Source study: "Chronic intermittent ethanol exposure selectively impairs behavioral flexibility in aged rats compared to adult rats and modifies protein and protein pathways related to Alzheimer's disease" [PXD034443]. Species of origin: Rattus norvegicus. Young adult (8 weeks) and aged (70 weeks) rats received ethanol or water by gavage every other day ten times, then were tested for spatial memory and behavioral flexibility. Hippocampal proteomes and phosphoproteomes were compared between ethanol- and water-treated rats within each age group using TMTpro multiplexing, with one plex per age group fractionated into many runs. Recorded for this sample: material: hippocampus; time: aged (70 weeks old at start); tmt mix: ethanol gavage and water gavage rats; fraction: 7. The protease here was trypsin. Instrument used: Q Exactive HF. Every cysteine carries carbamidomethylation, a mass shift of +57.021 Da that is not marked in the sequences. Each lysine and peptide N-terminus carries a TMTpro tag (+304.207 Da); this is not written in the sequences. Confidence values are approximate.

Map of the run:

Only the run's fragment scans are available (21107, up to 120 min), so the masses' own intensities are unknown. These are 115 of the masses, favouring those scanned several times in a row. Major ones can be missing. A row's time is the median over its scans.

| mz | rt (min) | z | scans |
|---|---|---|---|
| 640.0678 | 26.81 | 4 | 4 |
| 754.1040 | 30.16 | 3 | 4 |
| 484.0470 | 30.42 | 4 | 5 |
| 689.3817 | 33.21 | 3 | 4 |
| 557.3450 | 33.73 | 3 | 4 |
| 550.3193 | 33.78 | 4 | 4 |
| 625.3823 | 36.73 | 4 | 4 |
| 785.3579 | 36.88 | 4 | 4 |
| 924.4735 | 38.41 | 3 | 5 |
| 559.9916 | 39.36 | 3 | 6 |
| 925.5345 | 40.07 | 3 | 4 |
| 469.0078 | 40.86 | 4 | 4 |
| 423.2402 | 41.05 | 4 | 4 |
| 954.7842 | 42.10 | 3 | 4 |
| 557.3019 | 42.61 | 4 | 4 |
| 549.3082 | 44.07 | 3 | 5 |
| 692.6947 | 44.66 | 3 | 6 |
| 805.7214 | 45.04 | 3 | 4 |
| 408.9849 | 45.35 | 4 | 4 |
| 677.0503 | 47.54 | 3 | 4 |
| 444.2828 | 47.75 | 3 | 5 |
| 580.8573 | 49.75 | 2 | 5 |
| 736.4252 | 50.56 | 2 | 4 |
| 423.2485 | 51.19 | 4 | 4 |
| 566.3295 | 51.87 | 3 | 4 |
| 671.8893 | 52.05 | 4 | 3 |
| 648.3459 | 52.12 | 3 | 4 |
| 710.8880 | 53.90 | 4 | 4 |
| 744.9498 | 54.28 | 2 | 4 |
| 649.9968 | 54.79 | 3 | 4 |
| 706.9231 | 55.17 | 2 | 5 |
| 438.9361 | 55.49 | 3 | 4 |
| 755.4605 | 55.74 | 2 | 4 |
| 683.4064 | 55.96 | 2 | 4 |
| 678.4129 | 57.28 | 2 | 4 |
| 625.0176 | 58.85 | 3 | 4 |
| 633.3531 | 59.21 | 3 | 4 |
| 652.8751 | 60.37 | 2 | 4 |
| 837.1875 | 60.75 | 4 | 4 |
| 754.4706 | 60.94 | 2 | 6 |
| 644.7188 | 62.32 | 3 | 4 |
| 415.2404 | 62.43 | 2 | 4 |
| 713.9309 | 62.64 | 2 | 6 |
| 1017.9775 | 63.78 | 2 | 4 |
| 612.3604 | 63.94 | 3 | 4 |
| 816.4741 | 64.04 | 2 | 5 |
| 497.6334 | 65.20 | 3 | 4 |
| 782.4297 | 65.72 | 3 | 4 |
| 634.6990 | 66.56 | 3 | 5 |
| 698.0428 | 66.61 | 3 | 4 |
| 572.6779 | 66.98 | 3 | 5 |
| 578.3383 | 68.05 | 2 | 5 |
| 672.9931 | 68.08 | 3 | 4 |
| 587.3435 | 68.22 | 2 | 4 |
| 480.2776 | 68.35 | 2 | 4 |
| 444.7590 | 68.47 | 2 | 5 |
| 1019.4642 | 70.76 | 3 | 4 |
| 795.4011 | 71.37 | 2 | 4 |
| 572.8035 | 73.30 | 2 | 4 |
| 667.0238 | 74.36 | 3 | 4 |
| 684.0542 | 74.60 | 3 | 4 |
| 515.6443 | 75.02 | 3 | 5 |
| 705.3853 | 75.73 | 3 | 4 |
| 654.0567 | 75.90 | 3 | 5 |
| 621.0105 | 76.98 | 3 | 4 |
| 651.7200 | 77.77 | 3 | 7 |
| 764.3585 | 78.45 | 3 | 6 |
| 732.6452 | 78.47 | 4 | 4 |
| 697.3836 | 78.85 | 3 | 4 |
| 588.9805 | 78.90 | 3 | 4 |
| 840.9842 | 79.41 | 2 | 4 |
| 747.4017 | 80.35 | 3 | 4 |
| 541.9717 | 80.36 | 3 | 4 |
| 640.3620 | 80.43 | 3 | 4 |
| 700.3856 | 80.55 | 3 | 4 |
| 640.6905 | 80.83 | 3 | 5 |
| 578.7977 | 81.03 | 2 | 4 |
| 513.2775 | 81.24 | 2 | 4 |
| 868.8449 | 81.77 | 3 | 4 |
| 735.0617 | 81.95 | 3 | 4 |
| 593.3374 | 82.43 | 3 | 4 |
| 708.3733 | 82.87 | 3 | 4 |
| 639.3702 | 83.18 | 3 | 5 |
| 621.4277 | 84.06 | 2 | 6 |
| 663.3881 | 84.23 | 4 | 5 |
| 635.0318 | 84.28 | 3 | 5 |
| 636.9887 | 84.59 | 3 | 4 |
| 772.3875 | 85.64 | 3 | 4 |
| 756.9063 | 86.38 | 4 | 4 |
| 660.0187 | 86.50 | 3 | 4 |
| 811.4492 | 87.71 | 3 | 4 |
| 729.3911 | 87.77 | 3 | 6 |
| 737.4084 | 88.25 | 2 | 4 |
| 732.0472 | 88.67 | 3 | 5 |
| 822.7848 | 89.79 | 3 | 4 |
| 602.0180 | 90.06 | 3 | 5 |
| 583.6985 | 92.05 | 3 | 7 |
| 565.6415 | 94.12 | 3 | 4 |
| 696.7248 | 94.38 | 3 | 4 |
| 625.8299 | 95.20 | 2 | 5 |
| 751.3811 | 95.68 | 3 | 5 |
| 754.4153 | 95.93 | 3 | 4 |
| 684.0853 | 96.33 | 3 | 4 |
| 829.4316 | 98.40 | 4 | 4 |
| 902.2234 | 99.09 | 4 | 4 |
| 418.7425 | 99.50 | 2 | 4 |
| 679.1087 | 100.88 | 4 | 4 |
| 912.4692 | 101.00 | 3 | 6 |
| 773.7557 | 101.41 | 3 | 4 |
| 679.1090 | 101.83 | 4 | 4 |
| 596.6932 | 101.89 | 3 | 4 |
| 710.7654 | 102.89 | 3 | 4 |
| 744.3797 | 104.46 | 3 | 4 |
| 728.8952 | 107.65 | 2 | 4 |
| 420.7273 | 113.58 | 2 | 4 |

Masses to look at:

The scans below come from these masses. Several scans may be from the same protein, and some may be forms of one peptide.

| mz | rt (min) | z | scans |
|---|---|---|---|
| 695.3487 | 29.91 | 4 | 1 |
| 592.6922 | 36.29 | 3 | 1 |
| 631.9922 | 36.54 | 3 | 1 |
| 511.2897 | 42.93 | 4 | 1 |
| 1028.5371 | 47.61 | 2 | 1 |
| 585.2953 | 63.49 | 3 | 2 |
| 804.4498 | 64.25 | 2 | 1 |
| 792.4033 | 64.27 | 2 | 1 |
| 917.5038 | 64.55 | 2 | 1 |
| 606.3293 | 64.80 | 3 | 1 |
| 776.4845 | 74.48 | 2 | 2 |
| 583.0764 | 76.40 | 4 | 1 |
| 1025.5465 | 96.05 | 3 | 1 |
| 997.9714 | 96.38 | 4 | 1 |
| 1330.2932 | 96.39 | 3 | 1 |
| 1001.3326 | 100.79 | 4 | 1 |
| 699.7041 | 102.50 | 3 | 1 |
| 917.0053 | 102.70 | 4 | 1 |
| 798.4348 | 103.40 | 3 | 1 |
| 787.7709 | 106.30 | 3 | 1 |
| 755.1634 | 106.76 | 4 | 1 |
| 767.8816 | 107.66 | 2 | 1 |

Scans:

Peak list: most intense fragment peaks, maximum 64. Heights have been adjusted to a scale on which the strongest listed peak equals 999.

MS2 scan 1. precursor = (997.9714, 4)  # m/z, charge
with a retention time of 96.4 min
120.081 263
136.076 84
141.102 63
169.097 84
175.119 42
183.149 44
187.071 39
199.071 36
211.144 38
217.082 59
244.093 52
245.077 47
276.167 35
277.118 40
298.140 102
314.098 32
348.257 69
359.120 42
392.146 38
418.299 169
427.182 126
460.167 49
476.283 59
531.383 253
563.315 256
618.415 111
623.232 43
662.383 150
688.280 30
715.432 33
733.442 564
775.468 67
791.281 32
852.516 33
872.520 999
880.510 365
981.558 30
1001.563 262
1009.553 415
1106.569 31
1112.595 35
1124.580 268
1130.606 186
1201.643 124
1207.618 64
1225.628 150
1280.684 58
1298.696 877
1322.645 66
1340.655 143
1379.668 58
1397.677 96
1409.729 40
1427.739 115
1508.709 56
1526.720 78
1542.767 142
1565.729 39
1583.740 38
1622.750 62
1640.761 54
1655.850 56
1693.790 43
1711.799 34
Explained peaks: 120.081 imm(F), 136.076 imm(Y), 141.102 int PA-CO, 169.097 int PA, 175.119 y1, 183.149 int PL-CO, 187.071 int GE, 199.071 int DT-H2O, 211.144 int PL, 217.082 int DT, 244.093 int NE, 245.077 int ED, 276.167 y2, 277.118 int FE, 298.140 int EPA, 359.120 int DNE, 392.146 int DFE, 418.299 b1, 427.182 int EPAE, 460.167 int TDNE, 476.283 y4, 531.383 b2, 563.315 y5, 618.415 b3, 662.383 y6, 715.432 b4-H2O, 733.442 b4, 775.468 y7, 852.516 a5, 872.520 y8, 880.510 b5, 981.558 a6, 1001.563 y9, 1009.553 b6, 1106.569 b7-H2O, 1112.595 y10-H2O, 1124.580 b7, 1130.606 y10, 1201.643 y11, 1207.618 b8-H2O, 1225.628 b8, 1280.684 y12-H2O, 1298.696 y12, 1322.645 b9-H2O, 1340.655 b9, 1379.668 b10-H2O, 1397.677 b10, 1409.729 y13-H2O, 1427.739 y13, 1508.709 b11-H2O, 1526.720 b11, 1542.767 y14, 1565.729 b12-H2O, 1583.740 b12, 1622.750 b13-H2O, 1640.761 b13, 1655.850 y15, 1693.790 b14-H2O, 1711.799 b14
Potential peptides:
1. LISDFEDTDGEGGAYTDNELDEPAEEPLVSSITR (99%)
Source protein: Tight junction protein 2 (Tjp2, A0ABK0LFN1)

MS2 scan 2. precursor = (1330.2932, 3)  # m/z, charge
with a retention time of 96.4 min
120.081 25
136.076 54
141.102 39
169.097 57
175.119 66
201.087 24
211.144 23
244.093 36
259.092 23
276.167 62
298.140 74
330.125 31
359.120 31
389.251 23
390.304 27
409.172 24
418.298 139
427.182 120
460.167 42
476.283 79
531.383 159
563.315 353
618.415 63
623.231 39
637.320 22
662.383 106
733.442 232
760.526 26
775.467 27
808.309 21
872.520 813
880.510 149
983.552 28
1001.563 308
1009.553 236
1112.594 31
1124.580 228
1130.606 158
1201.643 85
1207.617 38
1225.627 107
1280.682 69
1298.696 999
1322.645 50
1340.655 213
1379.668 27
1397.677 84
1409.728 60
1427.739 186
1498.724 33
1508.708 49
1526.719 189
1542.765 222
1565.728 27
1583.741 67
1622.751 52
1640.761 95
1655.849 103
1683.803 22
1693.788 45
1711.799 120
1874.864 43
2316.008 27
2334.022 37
The same neutral mass as scan 1, in a different charge state and at about the same time. Shared peaks include that scan's y8, y9, y10, y11, y12, y13, y14 and y15.
Explained peaks: 120.081 imm(F), 136.076 imm(Y), 141.102 int PA-CO, 169.097 int PA, 175.119 y1, 201.087 int AE, 211.144 int PL, 244.093 int NE, 259.092 int EE, 276.167 y2, 298.140 int EPA, 359.120 int DNE, 389.251 y3, 390.304 a1, 418.298 b1, 427.182 int EPAE, 460.167 int TDNE, 476.283 y4, 531.383 b2, 563.315 y5, 618.415 b3, 637.320 int PAEEPL, 662.383 y6, 733.442 b4, 775.467 y7, 872.520 y8, 880.510 b5, 983.552 y9-H2O, 1001.563 y9, 1009.553 b6, 1112.594 y10-H2O, 1124.580 b7, 1130.606 y10, 1201.643 y11, 1207.617 b8-H2O, 1225.627 b8, 1280.682 y12-H2O, 1298.696 y12, 1322.645 b9-H2O, 1340.655 b9, 1379.668 b10-H2O, 1397.677 b10, 1409.728 y13-H2O, 1427.739 y13, 1498.724 a11, 1508.708 b11-H2O, 1526.719 b11, 1542.765 y14, 1565.728 b12-H2O, 1583.741 b12, 1622.751 b13-H2O, 1640.761 b13, 1655.849 y15, 1683.803 a14, 1693.788 b14-H2O, 1711.799 b14, 1874.864 b15, 2316.008 b19-H2O, 2334.022 b19
Potential peptides:
1. LISDFEDTDGEGGAYTDNELDEPAEEPLVSSITR (99%)
Source protein: Tight junction protein 2 (Tjp2, A0ABK0LFN1)

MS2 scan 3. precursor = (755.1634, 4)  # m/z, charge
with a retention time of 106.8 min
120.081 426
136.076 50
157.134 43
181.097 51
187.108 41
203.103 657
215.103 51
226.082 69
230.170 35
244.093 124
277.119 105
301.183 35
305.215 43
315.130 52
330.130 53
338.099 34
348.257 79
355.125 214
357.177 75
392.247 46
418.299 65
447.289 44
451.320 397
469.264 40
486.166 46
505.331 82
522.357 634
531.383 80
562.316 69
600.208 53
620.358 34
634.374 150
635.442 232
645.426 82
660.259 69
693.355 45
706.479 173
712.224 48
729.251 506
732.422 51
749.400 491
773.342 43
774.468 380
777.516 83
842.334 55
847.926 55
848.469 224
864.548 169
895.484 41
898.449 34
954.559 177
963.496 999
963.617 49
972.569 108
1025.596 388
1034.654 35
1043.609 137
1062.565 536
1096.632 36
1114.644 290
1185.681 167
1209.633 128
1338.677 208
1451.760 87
Explained peaks: 120.081 imm(F), 187.108 int VS, 215.103 int DV, 226.082 int NE-H2O, 244.093 int NE, 277.119 int FE, 305.215 intact tag, 315.130 int NEA, 330.130 int DVD, 357.177 int EIN, 392.247 b1, 451.320 y1, 505.331 b2, 522.357 y2, 634.374 b3, 635.442 y3, 706.479 y4, 749.400 b4, 777.516 y5, 848.469 b5, 864.548 y6, 963.496 b6, 963.617 y7, 1034.654 y8, 1062.565 b7, 1209.633 b8, 1338.677 b9, 1451.760 b10
Potential peptides:
1. SLEDVDVFEINEAFAAVSAAIAK (99%)
Source protein: Acetyl-CoA acetyltransferase, cytosolic (Acat2, Q5XI22)

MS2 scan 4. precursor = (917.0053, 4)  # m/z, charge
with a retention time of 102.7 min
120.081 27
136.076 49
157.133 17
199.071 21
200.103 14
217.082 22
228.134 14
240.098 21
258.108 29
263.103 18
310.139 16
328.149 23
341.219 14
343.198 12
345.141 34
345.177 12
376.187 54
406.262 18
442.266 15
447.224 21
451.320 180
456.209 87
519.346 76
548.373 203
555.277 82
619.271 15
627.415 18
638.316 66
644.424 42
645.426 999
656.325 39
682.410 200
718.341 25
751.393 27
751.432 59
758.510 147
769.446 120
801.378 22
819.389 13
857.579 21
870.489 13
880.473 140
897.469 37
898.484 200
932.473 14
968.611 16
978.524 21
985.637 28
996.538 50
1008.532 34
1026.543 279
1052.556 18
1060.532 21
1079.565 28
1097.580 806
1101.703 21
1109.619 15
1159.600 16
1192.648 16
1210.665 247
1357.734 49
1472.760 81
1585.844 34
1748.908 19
Explained peaks: 120.081 imm(F), 136.076 imm(Y), 199.071 int SE-H2O, 200.103 int QA, 217.082 int SE, 228.134 int QV, 240.098 int EQ-H2O, 258.108 int EQ, 263.103 int FD, 310.139 int PTE-H2O, 328.149 int PTE, 341.219 int IQV, 343.198 int TIQ, 345.141 int SEQ, 376.187 int IFD, 406.262 b1, 442.266 int QVTI, 447.224 int AIFD, 451.320 y1, 456.209 int PTEQ, 519.346 b2, 548.373 y2, 555.277 int PTEQV, 627.415 y3-H2O, 645.426 y3, 656.325 int PTEQVT, 682.410 b3, 751.432 b4-H2O, 758.510 y4, 769.446 b4, 857.579 y5, 870.489 a5, 880.473 b5-H2O, 898.484 b5, 968.611 y6-NH3, 985.637 y6, 1008.532 b6-H2O, 1026.543 b6, 1079.565 b7-H2O, 1097.580 b7, 1192.648 b8-H2O, 1210.665 b8, 1357.734 b9, 1472.760 b10, 1585.844 b11, 1748.908 b12
Potential peptides:
1. TIYSEQAIFDIYYPTEQVTIQVLPPK (99%)
Source protein: CD166 antigen (Alcam, O35112)

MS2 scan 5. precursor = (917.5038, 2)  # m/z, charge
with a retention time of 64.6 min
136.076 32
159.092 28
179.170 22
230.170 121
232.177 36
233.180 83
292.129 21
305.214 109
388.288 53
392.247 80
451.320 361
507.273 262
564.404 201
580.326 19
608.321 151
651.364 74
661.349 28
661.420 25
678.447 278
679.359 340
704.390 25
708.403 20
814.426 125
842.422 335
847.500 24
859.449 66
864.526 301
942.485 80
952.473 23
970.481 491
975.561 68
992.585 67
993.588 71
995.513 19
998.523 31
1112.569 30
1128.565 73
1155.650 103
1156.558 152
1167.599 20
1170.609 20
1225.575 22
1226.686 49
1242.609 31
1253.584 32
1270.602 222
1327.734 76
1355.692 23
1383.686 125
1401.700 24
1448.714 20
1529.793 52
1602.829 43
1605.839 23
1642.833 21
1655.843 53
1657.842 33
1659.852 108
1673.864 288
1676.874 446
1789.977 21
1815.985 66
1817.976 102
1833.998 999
Explained peaks: 136.076 imm(Y), 159.092 imm(W), 292.129 int YQ, 305.214 intact tag, 392.247 b1, 451.320 y1, 507.273 b2, 564.404 y2, 580.326 a3, 608.321 b3, 651.364 a4, 661.349 b4-H2O, 661.420 y3-NH3, 678.447 y3, 679.359 b4, 814.426 a5, 842.422 b5, 847.500 y4-NH3, 864.526 y4, 942.485 a6, 952.473 b6-H2O, 970.481 b6, 975.561 y5-NH3, 992.585 y5, 993.588 y5+i, 1128.565 a7, 1155.650 y6, 1156.558 b7, 1226.686 y7, 1242.609 a8, 1253.584 b8-NH3, 1270.602 b8, 1327.734 y8, 1355.692 a9, 1383.686 b9, 1833.998 prec
Potential peptides:
1. SDTAYQWNLK (99%)
Source protein: Oligodendrocyte-myelin glycoprotein (Omg, F7EYB9)

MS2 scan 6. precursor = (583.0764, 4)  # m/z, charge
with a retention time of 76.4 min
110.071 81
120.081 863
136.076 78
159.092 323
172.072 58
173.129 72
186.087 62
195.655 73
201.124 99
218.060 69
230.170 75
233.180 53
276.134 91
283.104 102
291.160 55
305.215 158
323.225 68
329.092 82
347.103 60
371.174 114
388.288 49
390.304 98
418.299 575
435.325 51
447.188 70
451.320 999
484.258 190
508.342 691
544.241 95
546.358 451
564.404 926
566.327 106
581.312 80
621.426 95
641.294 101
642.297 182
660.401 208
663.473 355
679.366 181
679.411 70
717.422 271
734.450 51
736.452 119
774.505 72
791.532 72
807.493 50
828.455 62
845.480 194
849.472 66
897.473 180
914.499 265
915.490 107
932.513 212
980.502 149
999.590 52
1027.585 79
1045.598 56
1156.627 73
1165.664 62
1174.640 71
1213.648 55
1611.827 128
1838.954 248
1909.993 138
Explained peaks: 120.081 imm(F), 172.072 int NG, 173.129 int SL-CO, 186.087 int GQ, 201.124 int SL, 218.060 int GC, 276.134 int FQ, 305.215 intact tag, 329.092 int EGC-H2O, 347.103 int EGC, 390.304 a1, 418.299 b1, 451.320 y1, 546.358 b2, 564.404 y2, 660.401 b3, 663.473 y3, 717.422 b4, 774.505 y4-NH3, 791.532 y4, 828.455 b5-NH3, 845.480 b5, 914.499 b6-H2O, 915.490 b6-NH3, 932.513 b6, 1027.585 b7-H2O, 1045.598 b7, 1156.627 b8-H2O, 1174.640 b8, 1213.648 b9-H2O
Potential peptides:
1. IQNGQSLEGCFQVIK (99%)
Source protein: Ubiquitin-like modifier activating enzyme 6 (Uba6, A0ABK0LTY5)

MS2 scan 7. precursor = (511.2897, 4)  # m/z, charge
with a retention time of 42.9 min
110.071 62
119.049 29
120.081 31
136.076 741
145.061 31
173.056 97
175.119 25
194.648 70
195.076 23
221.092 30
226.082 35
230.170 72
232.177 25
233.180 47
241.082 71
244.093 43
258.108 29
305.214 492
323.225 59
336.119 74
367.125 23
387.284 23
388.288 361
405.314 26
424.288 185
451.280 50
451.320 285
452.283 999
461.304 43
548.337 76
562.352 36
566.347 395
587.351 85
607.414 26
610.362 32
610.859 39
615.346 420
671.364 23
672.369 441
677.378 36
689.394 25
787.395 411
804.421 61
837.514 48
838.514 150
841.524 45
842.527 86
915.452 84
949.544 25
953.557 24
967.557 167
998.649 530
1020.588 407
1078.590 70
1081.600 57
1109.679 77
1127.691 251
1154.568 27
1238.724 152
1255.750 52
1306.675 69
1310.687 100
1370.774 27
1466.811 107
Explained peaks: 120.081 imm(F), 136.076 imm(Y), 145.061 int GD-CO, 173.056 int GD, 221.092 int YG, 244.093 int DQ, 258.108 int QE, 305.214 intact tag, 336.119 int YGD, 424.288 a1, 451.320 y1, 452.283 b1, 548.337 y2-H2O, 562.352 int EK, 566.347 y2, 587.351 a2, 615.346 b2, 672.369 b3, 677.378 y6-NH3^2, 787.395 b4, 915.452 b5, 998.649 y3, 1109.679 y4-H2O, 1127.691 y4, 1238.724 y5-NH3, 1255.750 y5, 1370.774 y6
Potential peptides:
1. FYGDQEKDK (99%)
Source protein: Calreticulin (Calr, P18418)

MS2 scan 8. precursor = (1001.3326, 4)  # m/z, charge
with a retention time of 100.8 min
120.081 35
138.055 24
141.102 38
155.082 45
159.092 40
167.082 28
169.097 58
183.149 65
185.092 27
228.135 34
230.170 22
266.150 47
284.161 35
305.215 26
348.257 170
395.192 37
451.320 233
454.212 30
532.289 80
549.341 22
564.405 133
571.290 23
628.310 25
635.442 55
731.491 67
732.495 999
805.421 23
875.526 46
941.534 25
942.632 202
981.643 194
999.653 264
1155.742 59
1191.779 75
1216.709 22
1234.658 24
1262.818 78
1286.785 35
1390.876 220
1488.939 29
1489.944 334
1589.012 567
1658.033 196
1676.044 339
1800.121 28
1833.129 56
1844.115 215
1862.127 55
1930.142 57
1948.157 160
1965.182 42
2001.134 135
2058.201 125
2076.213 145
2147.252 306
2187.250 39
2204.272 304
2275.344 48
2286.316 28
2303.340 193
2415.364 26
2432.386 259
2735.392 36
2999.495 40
Explained peaks: 141.102 int PA-CO, 155.082 int GP, 159.092 imm(W), 167.082 int PS-H2O, 169.097 int PA, 185.092 int PS, 228.135 int QV, 266.150 int PSV-H2O, 284.161 int PSV, 305.215 intact tag, 451.320 y1, 549.341 b2, 564.405 y2, 571.290 int PSVMGV, 635.442 y3, 732.495 y4, 942.632 y6, 981.643 b3, 999.653 y7, 1155.742 y9, 1191.779 b5, 1262.818 b6, 1286.785 y10, 1390.876 b7, 1489.944 b8, 1589.012 b9, 1658.033 b10-H2O, 1676.044 b10, 1844.115 b11-H2O, 1862.127 b11, 2187.250 b15-H2O, 2286.316 b16-H2O, 2415.364 b17-H2O
Potential peptides:
1. MLKPLAQVVSWSQAGVEPSVMGVGPIPAIK (99%)
Source protein: Acetyl-CoA acetyltransferase, cytosolic (Acat2, Q5XI22)

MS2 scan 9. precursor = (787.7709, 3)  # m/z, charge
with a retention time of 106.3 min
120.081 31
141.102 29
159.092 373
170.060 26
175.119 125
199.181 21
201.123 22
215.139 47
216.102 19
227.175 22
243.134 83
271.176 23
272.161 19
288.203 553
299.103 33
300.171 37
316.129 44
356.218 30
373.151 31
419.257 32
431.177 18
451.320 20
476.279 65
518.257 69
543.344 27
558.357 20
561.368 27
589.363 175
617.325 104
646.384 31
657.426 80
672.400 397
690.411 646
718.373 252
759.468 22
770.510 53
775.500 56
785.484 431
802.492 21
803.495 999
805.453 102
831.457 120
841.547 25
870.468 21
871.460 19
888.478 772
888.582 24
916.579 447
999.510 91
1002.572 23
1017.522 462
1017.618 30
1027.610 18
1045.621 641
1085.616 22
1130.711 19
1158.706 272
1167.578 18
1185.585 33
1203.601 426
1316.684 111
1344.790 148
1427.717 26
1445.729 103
Explained peaks: 159.092 imm(W), 175.119 y1, 199.181 int LI-CO, 201.123 int TV, 215.139 int LT, 227.175 int LI, 243.134 int IE, 271.176 y2-NH3, 272.161 int GLT, 288.203 y2, 300.171 int LW, 316.129 int WE, 356.218 int LIE, 373.151 int WEG, 419.257 b1, 431.177 int TVDD, 476.279 b2, 518.257 y4, 561.368 a3, 589.363 b3, 617.325 y5, 672.400 b4-H2O, 690.411 b4, 718.373 y6, 775.500 a5, 785.484 b5-H2O, 803.495 b5, 831.457 y7, 870.468 y8-H2O, 871.460 y8-NH3, 888.478 y8, 888.582 a6, 916.579 b6, 999.510 y9-H2O, 1017.522 y9, 1027.610 b7-H2O, 1045.621 b7, 1130.711 a8, 1158.706 b8, 1185.585 y10-H2O, 1203.601 y10, 1316.684 y11, 1344.790 b9, 1427.717 y12-H2O, 1445.729 y12
Potential peptides:
1. NGLTLIELWEGLTVDDIR (99%)
Source protein: Succinyl-CoA:3-ketoacid coenzyme A transferase 1, mitochondrial (Oxct1, B2GV06)

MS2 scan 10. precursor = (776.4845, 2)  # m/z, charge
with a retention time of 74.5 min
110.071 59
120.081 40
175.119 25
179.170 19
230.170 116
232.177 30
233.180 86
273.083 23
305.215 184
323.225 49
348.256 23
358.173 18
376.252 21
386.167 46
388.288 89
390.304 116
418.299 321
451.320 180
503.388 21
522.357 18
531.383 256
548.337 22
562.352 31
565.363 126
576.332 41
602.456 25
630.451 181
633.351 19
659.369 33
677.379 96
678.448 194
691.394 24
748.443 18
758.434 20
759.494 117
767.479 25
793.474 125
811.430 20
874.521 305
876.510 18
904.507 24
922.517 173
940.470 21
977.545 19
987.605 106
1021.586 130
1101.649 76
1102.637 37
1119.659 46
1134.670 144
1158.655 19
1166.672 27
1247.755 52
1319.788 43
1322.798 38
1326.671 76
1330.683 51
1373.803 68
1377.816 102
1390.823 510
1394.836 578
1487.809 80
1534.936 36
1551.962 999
Explained peaks: 305.215 intact tag, 390.304 a1, 418.299 b1, 451.320 y1, 503.388 a2, 531.383 b2, 548.337 y2-NH3, 565.363 y2, 602.456 a3, 630.451 b3, 678.448 y3, 759.494 b4, 767.479 prec-H2O^2, 793.474 y4, 874.521 b5, 904.507 y5-H2O, 922.517 y5, 987.605 b6, 1021.586 y6, 1101.649 b7, 1134.670 y7, 1551.962 prec
Potential peptides:
1. LLVEDLNK (99%)
Source protein: Solute carrier family 39 member 10 (Slc39a10, D4A517)

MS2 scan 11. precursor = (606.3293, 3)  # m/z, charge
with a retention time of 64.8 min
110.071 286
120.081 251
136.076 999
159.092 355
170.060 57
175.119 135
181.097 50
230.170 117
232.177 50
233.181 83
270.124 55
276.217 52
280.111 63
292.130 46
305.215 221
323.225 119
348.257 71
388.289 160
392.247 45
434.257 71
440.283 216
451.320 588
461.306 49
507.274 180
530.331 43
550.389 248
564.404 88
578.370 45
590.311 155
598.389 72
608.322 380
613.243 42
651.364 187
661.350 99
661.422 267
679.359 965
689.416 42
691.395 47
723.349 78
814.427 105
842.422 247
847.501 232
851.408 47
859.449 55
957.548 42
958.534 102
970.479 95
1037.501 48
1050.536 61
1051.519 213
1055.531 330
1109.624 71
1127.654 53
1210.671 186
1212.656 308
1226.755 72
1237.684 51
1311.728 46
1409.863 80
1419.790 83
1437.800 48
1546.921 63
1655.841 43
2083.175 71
Compared with scan 5, this peptide measures about 17.03 Da lighter. Shared peaks include scan 5's b1, b2, b3, b4, b5, b6, y1 and y2. Moved by the same mass: that scan's y3 to 661.422, y4 to 847.501.
Explained peaks: 136.076 imm(Y), 159.092 imm(W), 292.130 int YQ, 305.215 intact tag, 392.247 b1, 451.320 y1, 507.274 b2, 564.404 y2, 590.311 b3-H2O, 608.322 b3, 651.364 a4, 661.350 b4-H2O, 661.422 y3, 679.359 b4, 814.427 a5, 842.422 b5, 847.501 y4, 958.534 y5-NH3, 970.479 b6
Potential peptides:
1. SDTAYQWN[-17.0265]LK (75%)
2. none of these (25%)
Source protein: Oligodendrocyte-myelin glycoprotein (Omg, F7EYB9), if the peptide is right

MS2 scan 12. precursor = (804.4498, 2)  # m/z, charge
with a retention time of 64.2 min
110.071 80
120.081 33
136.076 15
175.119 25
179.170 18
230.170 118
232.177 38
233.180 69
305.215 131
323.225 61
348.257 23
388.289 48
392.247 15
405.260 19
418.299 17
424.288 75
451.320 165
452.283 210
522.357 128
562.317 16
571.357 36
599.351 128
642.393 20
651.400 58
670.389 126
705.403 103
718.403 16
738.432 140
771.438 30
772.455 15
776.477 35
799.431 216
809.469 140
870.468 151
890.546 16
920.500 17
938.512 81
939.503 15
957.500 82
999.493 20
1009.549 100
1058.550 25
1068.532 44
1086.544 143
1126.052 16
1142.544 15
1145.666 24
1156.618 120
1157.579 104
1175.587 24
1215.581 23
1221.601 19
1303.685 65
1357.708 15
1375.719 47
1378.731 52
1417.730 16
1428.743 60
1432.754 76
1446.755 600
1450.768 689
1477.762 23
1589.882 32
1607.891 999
Explained peaks: 120.081 imm(F), 305.215 intact tag, 424.288 a1, 451.320 y1, 452.283 b1, 522.357 y2, 571.357 a2, 599.351 b2, 642.393 a3, 651.400 y3, 670.389 b3, 738.432 y4, 771.438 a4, 799.431 b4, 809.469 y5, 870.468 b5, 920.500 y6-H2O, 938.512 y6, 957.500 b6, 1009.549 y7, 1058.550 a7, 1068.532 b7-H2O, 1086.544 b7, 1156.618 y8, 1157.579 b8, 1607.891 prec
Potential peptides:
1. FFAEASEAK (99%)
Source protein: ARB2 cotranscriptional regulator A (Arb2a, A0A8I6GH74)

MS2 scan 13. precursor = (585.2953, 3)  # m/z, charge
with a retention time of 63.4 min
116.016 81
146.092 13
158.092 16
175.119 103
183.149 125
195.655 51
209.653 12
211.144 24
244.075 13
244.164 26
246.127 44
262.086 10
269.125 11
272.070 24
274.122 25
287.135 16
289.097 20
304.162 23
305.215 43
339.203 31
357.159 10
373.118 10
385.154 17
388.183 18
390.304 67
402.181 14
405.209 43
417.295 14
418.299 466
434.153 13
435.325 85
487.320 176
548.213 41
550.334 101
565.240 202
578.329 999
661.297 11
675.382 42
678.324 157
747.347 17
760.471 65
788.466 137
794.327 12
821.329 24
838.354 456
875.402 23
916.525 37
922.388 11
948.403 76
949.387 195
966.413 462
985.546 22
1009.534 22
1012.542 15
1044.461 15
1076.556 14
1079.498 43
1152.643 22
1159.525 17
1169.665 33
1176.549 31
Explained peaks: 158.092 y1-NH3, 175.119 y1, 183.149 int PL-CO, 211.144 int PL, 244.075 int CT-H2O, 246.127 int CI-CO, 262.086 int CT, 274.122 int CI, 287.135 y2-NH3, 289.097 int QC, 304.162 y2, 305.215 intact tag, 339.203 int PLQ, 388.183 y3-NH3, 390.304 a1, 402.181 int LQC, 405.209 y3, 418.299 b1, 434.153 int CIC, 548.213 y4-NH3, 550.334 a2, 565.240 y4, 578.329 b2, 661.297 y5-NH3, 675.382 b3, 678.324 y5, 760.471 a4, 788.466 b4, 821.329 y6-NH3, 838.354 y6, 916.525 b5, 948.403 y7-H2O, 949.387 y7-NH3, 966.413 y7, 1076.556 b6, 1079.498 y8, 1159.525 y9-NH3, 1176.549 y9
Potential peptides:
1. ICPLQCICTER (99%)
Source protein: Oligodendrocyte-myelin glycoprotein (Omg, F7EYB9)

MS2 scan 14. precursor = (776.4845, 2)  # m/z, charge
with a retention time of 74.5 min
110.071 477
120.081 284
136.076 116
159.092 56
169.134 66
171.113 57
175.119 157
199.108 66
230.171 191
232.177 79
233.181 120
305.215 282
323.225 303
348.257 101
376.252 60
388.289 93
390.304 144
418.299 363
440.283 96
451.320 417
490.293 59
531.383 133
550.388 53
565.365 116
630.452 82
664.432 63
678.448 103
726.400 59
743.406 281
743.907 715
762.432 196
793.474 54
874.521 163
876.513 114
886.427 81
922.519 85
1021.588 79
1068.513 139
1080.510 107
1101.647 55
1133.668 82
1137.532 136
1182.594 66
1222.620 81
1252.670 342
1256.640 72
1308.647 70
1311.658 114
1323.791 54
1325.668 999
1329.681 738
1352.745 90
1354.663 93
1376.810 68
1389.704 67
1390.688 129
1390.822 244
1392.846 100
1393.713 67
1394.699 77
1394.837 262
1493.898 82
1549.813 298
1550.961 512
The same precursor as scan 10 and at about the same time. Shared peaks include scan 10's b5, b7, y1, y2, y3, y4, y5 and y6.
Explained peaks: 305.215 intact tag, 390.304 a1, 418.299 b1, 451.320 y1, 531.383 b2, 565.365 y2, 630.452 b3, 678.448 y3, 793.474 y4, 874.521 b5, 922.519 y5, 1021.588 y6, 1101.647 b7
Potential peptides:
1. LLVEDLNK (99%)
Source protein: Solute carrier family 39 member 10 (Slc39a10, D4A517)

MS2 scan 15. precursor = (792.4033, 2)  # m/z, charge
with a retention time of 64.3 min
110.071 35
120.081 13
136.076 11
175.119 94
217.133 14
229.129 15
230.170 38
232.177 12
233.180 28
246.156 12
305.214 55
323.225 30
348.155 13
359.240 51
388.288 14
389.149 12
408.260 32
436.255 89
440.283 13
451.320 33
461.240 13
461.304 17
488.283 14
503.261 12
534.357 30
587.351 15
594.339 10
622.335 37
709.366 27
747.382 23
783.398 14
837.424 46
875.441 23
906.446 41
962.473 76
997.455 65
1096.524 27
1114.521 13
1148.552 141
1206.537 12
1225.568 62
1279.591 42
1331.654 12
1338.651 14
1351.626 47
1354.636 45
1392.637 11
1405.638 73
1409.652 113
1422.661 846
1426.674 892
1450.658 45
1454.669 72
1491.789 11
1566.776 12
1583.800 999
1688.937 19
Explained peaks: 175.119 y1, 229.129 y2-NH3, 246.156 y2, 305.214 intact tag, 359.240 y3, 408.260 a1, 436.255 b1, 488.283 y4, 587.351 y5, 594.339 a2, 622.335 b2, 709.366 b3, 747.382 y6, 783.398 prec-H2O^2, 837.424 b4, 875.441 y7, 962.473 y8, 997.455 b5, 1096.524 b6, 1148.552 y9, 1225.568 b7, 1338.651 b8, 1583.800 prec
Potential peptides:
1. MWSQCVELAR (99%)
Source protein: Ubiquitin-like modifier activating enzyme 6 (Uba6, A0ABK0LTY5)

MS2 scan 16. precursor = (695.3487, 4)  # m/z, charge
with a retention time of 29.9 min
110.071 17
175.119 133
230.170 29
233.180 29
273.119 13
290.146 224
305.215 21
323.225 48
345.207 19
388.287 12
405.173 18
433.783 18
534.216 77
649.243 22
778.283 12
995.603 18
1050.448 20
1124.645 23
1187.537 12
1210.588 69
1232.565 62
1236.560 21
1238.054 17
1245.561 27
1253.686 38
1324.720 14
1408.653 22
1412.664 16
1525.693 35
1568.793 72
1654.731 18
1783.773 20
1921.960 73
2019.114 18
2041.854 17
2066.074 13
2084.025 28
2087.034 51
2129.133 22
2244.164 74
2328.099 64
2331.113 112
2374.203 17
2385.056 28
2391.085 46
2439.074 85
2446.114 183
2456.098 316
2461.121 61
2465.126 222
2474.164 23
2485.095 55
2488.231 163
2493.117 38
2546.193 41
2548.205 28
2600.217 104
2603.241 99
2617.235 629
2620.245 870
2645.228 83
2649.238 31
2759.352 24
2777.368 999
Explained peaks: 175.119 y1, 273.119 y2-NH3, 290.146 y2, 305.215 intact tag, 405.173 y3, 433.783 b2^2, 534.216 y4, 649.243 y5, 778.283 y6, 995.603 b3, 1124.645 b4, 1210.588 y7, 1253.686 b5, 1324.720 b6, 1525.693 y10, 1568.793 b8, 1654.731 y11, 1783.773 y12, 2041.854 y14, 2374.203 b12
Potential peptides:
1. KEEEEAEDKEDEDDR (90%)
Source protein: Calreticulin (Calr, P18418)

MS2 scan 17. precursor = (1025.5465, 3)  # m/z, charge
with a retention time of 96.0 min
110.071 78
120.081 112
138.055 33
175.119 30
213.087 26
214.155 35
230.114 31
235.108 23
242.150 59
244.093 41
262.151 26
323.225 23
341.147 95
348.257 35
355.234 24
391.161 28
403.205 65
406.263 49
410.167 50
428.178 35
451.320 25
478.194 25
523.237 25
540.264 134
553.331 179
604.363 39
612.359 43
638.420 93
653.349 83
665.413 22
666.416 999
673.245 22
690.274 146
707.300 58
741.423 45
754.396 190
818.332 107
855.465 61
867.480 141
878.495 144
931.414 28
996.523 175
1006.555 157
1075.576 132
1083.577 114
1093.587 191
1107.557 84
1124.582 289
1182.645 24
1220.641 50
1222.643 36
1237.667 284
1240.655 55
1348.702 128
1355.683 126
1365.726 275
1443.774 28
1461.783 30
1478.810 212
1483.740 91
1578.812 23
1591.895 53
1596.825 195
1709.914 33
Explained peaks: 110.071 imm(H), 120.081 imm(F), 175.119 y1, 213.087 int PD, 214.155 int QL-CO, 235.108 int SF, 242.150 int QL, 244.093 int DQ, 341.147 int PDQ, 355.234 int QLL, 391.161 int FDQ, 403.205 y3, 406.263 b1, 428.178 int PDQS, 478.194 int DQSF, 523.237 y4-NH3, 540.264 y4, 553.331 b2, 638.420 a3, 653.349 y5, 666.416 b3, 690.274 int PDQSFD, 754.396 y6, 867.480 y7, 878.495 b5, 996.523 y8, 1006.555 b6, 1075.576 b7-H2O, 1093.587 b7, 1107.557 y9-NH3, 1124.582 y9, 1220.641 y10-NH3, 1222.643 b8-H2O, 1237.667 y10, 1240.655 b8, 1348.702 y11-NH3, 1355.683 b9, 1365.726 y11, 1461.783 y12-NH3, 1478.810 y12, 1483.740 b10, 1578.812 b11-H2O, 1591.895 y13, 1596.825 b11, 1709.914 b12
Potential peptides:
1. TFIPDQSFDQLLQLQEITLHNNR (99%)
Source protein: Oligodendrocyte-myelin glycoprotein (Omg, F7EYB9)

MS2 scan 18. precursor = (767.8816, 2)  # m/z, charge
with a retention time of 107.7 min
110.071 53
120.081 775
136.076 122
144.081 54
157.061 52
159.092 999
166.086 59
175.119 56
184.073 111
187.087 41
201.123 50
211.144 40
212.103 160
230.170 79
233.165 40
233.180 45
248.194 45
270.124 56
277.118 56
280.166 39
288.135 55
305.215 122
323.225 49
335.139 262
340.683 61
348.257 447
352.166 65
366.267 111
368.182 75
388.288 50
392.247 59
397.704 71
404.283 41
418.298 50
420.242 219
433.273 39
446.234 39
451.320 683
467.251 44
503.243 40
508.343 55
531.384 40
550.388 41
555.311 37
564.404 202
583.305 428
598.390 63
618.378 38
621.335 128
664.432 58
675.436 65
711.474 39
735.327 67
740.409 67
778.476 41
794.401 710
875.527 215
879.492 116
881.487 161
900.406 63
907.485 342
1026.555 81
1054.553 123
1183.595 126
Explained peaks: 120.081 imm(F), 136.076 imm(Y), 159.092 imm(W), 166.086 y1, 212.103 int PN, 277.118 int FE, 305.215 intact tag, 352.166 y2, 392.247 a1, 420.242 b1, 555.311 a2, 583.305 b2, 794.401 b4, 879.492 a5, 907.485 b5, 1026.555 a6, 1054.553 b6, 1183.595 b7
Potential peptides:
1. DYPNLFEWF (99%)
Source protein: Protein disulfide isomerase Creld2 (Creld2, Q4G063)

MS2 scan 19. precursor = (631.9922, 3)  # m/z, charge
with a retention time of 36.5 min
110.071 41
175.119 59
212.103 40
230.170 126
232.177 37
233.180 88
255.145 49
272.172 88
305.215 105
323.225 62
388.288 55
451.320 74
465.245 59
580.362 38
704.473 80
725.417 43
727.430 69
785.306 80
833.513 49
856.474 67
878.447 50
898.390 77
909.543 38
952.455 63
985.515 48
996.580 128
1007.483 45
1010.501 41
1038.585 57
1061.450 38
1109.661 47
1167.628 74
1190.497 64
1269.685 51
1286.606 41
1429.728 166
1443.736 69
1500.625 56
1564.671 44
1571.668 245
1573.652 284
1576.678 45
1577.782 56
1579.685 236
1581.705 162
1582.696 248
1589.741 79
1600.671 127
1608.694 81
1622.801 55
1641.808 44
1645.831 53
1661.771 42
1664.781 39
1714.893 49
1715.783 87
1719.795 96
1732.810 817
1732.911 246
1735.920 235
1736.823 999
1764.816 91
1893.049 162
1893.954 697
Explained peaks: 175.119 y1, 255.145 y2-NH3, 272.172 y2, 305.215 intact tag, 465.245 b1, 704.473 y3, 785.306 b3, 833.513 y4, 898.390 b4, 996.580 y5, 1061.450 b5, 1109.661 y6, 1190.497 b6, 1269.685 y7, 1429.728 y8, 1622.801 b7, 1893.954 prec
Potential peptides:
1. CCCIYEKPR (90%)
Source protein: E3 ubiquitin-protein ligase PPP1R11 (Ppp1r11, Q6MFY6)

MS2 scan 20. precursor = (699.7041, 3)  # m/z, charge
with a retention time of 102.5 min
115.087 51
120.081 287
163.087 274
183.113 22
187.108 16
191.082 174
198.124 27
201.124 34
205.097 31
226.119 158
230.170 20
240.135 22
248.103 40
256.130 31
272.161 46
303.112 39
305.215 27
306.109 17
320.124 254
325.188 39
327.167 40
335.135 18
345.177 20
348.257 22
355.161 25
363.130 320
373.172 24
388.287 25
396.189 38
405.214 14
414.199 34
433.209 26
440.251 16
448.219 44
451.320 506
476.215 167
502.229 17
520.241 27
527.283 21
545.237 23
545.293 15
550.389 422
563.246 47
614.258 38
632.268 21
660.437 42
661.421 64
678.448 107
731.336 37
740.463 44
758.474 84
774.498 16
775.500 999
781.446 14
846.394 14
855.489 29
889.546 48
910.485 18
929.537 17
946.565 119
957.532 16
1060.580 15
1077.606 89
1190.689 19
Explained peaks: no assignments
Potential peptides: none found

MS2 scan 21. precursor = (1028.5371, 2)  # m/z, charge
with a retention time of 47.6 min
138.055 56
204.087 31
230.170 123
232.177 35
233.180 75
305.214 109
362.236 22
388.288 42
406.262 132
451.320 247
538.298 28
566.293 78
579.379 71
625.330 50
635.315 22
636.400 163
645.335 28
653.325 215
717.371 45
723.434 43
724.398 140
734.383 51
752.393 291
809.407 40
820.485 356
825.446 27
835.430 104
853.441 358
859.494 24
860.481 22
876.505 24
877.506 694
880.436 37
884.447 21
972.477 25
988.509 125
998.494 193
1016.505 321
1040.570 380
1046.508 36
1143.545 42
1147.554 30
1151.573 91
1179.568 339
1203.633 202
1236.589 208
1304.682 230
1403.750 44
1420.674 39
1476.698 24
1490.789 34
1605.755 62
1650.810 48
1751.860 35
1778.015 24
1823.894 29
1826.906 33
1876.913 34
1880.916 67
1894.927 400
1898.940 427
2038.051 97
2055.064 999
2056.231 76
Explained peaks: 305.214 intact tag, 406.262 b1, 451.320 y1, 538.298 a2, 566.293 b2, 579.379 y2, 625.330 a3, 635.315 b3-H2O, 636.400 y3, 653.325 b3, 723.434 y4, 724.398 a4, 734.383 b4-H2O, 752.393 b4, 820.485 y5, 825.446 a5, 835.430 b5-H2O, 853.441 b5, 859.494 y6-H2O, 860.481 y6-NH3, 877.506 y6, 988.509 a6, 998.494 b6-H2O, 1016.505 b6, 1040.570 y7, 1151.573 a7, 1179.568 b7, 1203.633 y8, 1236.589 b8, 1304.682 y9, 1403.750 y10, 1420.674 b10, 1490.789 y11, 1605.755 b12, 1650.810 y12
Potential peptides:
1. TCSVTYYGPSGQK (99%)
Source protein: CD166 antigen (Alcam, O35112)

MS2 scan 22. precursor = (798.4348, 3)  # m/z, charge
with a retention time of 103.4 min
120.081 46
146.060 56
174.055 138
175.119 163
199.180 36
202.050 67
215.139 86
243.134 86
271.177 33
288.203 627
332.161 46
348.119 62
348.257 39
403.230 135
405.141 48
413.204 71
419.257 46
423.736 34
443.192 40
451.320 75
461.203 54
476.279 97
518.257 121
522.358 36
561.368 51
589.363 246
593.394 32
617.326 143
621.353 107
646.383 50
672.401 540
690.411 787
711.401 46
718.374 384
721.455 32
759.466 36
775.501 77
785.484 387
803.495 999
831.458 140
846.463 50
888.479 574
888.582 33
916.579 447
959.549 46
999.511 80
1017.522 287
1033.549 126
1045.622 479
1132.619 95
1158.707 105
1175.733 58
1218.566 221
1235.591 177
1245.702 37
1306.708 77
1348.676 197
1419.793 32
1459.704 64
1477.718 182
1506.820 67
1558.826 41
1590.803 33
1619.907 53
Compared with scan 9, this peptide measures about 31.99 Da heavier. Shared peaks include that scan's y1, y2, y4, y5, y6, y7, y8 and y9. Shifted by that mass: that scan's y10 to 1235.591, y11 to 1348.676, y12 to 1477.718.
Explained peaks: 175.119 y1, 215.139 int LT, 243.134 int IE, 271.177 y2-NH3, 288.203 y2, 332.161 int LW[+31.9898], 348.119 int W[+31.9898]E, 403.230 y3, 405.141 int W[+31.9898]EG, 419.257 b1, 443.192 int ELW[+31.9898]-H2O, 461.203 int ELW[+31.9898], 476.279 b2, 518.257 y4, 561.368 a3, 589.363 b3, 617.326 y5, 672.401 b4-H2O, 690.411 b4, 718.374 y6, 775.501 a5, 785.484 b5-H2O, 803.495 b5, 831.458 y7, 888.479 y8, 888.582 a6, 916.579 b6, 999.511 y9-H2O, 1017.522 y9, 1045.622 b7, 1158.707 b8, 1218.566 y10-NH3, 1235.591 y10, 1348.676 y11, 1459.704 y12-H2O, 1477.718 y12, 1590.803 y13
Potential peptides:
1. NGLTLIELW[+31.9898]EGLTVDDIR (90%)
Source protein: Succinyl-CoA:3-ketoacid coenzyme A transferase 1, mitochondrial (Oxct1, B2GV06)

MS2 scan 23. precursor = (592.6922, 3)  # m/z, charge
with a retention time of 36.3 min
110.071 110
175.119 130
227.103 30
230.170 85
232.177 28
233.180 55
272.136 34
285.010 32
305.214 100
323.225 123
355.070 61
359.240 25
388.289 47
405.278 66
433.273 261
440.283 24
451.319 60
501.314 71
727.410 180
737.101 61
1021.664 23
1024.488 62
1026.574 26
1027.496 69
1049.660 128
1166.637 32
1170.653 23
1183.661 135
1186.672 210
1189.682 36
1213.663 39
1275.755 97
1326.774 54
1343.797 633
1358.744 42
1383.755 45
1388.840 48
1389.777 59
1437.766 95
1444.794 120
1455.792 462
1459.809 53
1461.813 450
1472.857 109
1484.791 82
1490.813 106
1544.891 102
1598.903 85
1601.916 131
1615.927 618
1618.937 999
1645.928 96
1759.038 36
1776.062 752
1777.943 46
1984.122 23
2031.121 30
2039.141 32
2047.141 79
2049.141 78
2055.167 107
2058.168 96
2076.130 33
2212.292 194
Explained peaks: 175.119 y1, 272.136 y2-NH3, 305.214 intact tag, 405.278 a1, 433.273 b1, 501.314 y4, 727.410 y6, 1021.664 a4, 1049.660 b4, 1275.755 b6, 1326.774 y9-NH3, 1343.797 y9, 1388.840 b7, 1776.062 prec
Potential peptides:
1. QPSKPEIVNR (99%)
Source protein: CD166 antigen (Alcam, O35112)

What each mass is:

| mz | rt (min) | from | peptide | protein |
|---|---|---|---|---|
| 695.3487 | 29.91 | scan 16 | KEEEEAEDKEDEDDR | Calr |
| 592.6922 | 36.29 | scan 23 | QPSKPEIVNR | Alcam |
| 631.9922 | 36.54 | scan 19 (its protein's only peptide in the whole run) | CCCIYEKPR | Ppp1r11 (rests on one peptide) |
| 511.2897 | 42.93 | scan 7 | FYGDQEKDK | Calr |
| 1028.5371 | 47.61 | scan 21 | TCSVTYYGPSGQK | Alcam |
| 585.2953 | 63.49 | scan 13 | ICPLQCICTER | Omg |
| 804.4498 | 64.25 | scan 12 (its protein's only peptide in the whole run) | FFAEASEAK | Arb2a (rests on one peptide) |
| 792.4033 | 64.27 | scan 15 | MWSQCVELAR | Uba6 |
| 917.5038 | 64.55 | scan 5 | SDTAYQWNLK | Omg |
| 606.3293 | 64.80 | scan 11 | SDTAYQWN[-17.0265]LK (uncertain) | Omg, if the peptide is right |
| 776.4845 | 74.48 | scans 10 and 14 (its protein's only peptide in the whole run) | LLVEDLNK | Slc39a10 (rests on one peptide) |
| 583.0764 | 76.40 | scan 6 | IQNGQSLEGCFQVIK | Uba6 |
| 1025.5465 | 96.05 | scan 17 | TFIPDQSFDQLLQLQEITLHNNR | Omg |
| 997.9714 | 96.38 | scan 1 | LISDFEDTDGEGGAYTDNELDEPAEEPLVSSITR | Tjp2 |
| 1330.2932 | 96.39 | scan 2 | LISDFEDTDGEGGAYTDNELDEPAEEPLVSSITR | Tjp2 |
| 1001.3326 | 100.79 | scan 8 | MLKPLAQVVSWSQAGVEPSVMGVGPIPAIK | Acat2 |
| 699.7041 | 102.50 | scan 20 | no label | - |
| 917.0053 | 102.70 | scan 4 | TIYSEQAIFDIYYPTEQVTIQVLPPK | Alcam |
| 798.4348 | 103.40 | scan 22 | NGLTLIELW[+31.9898]EGLTVDDIR | Oxct1 |
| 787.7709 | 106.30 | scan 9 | NGLTLIELWEGLTVDDIR | Oxct1 |
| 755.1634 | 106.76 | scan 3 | SLEDVDVFEINEAFAAVSAAIAK | Acat2 |
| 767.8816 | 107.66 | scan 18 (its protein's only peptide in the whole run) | DYPNLFEWF | Creld2 (rests on one peptide) |

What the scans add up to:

- Scans 3 and 8: 2 peptides of Acetyl-CoA acetyltransferase, cytosolic (Acat2, Q5XI22). These scans cover residues 273-302 and 311-333 of its 397 residues.
- Scans 4, 21 and 23: 3 peptides of CD166 antigen (Alcam, O35112). These scans cover residues 133-142 and 219-257 of its 583 residues.
- Scans 5, 13 and 17: 3 peptides of Oligodendrocyte-myelin glycoprotein (Omg, F7EYB9). These scans cover residues 28-38, 120-129 and 207-229 of its 443 residues. Scan 11 may belong here too.
- Scans 6 and 15: 2 peptides of Ubiquitin-like modifier activating enzyme 6 (Uba6, A0ABK0LTY5). These scans cover residues 937-951 and 959-968 of its 1317 residues.
- Scans 7 and 16: 2 peptides of Calreticulin (Calr, P18418). These scans cover residues 56-64 and 377-391 of its 416 residues.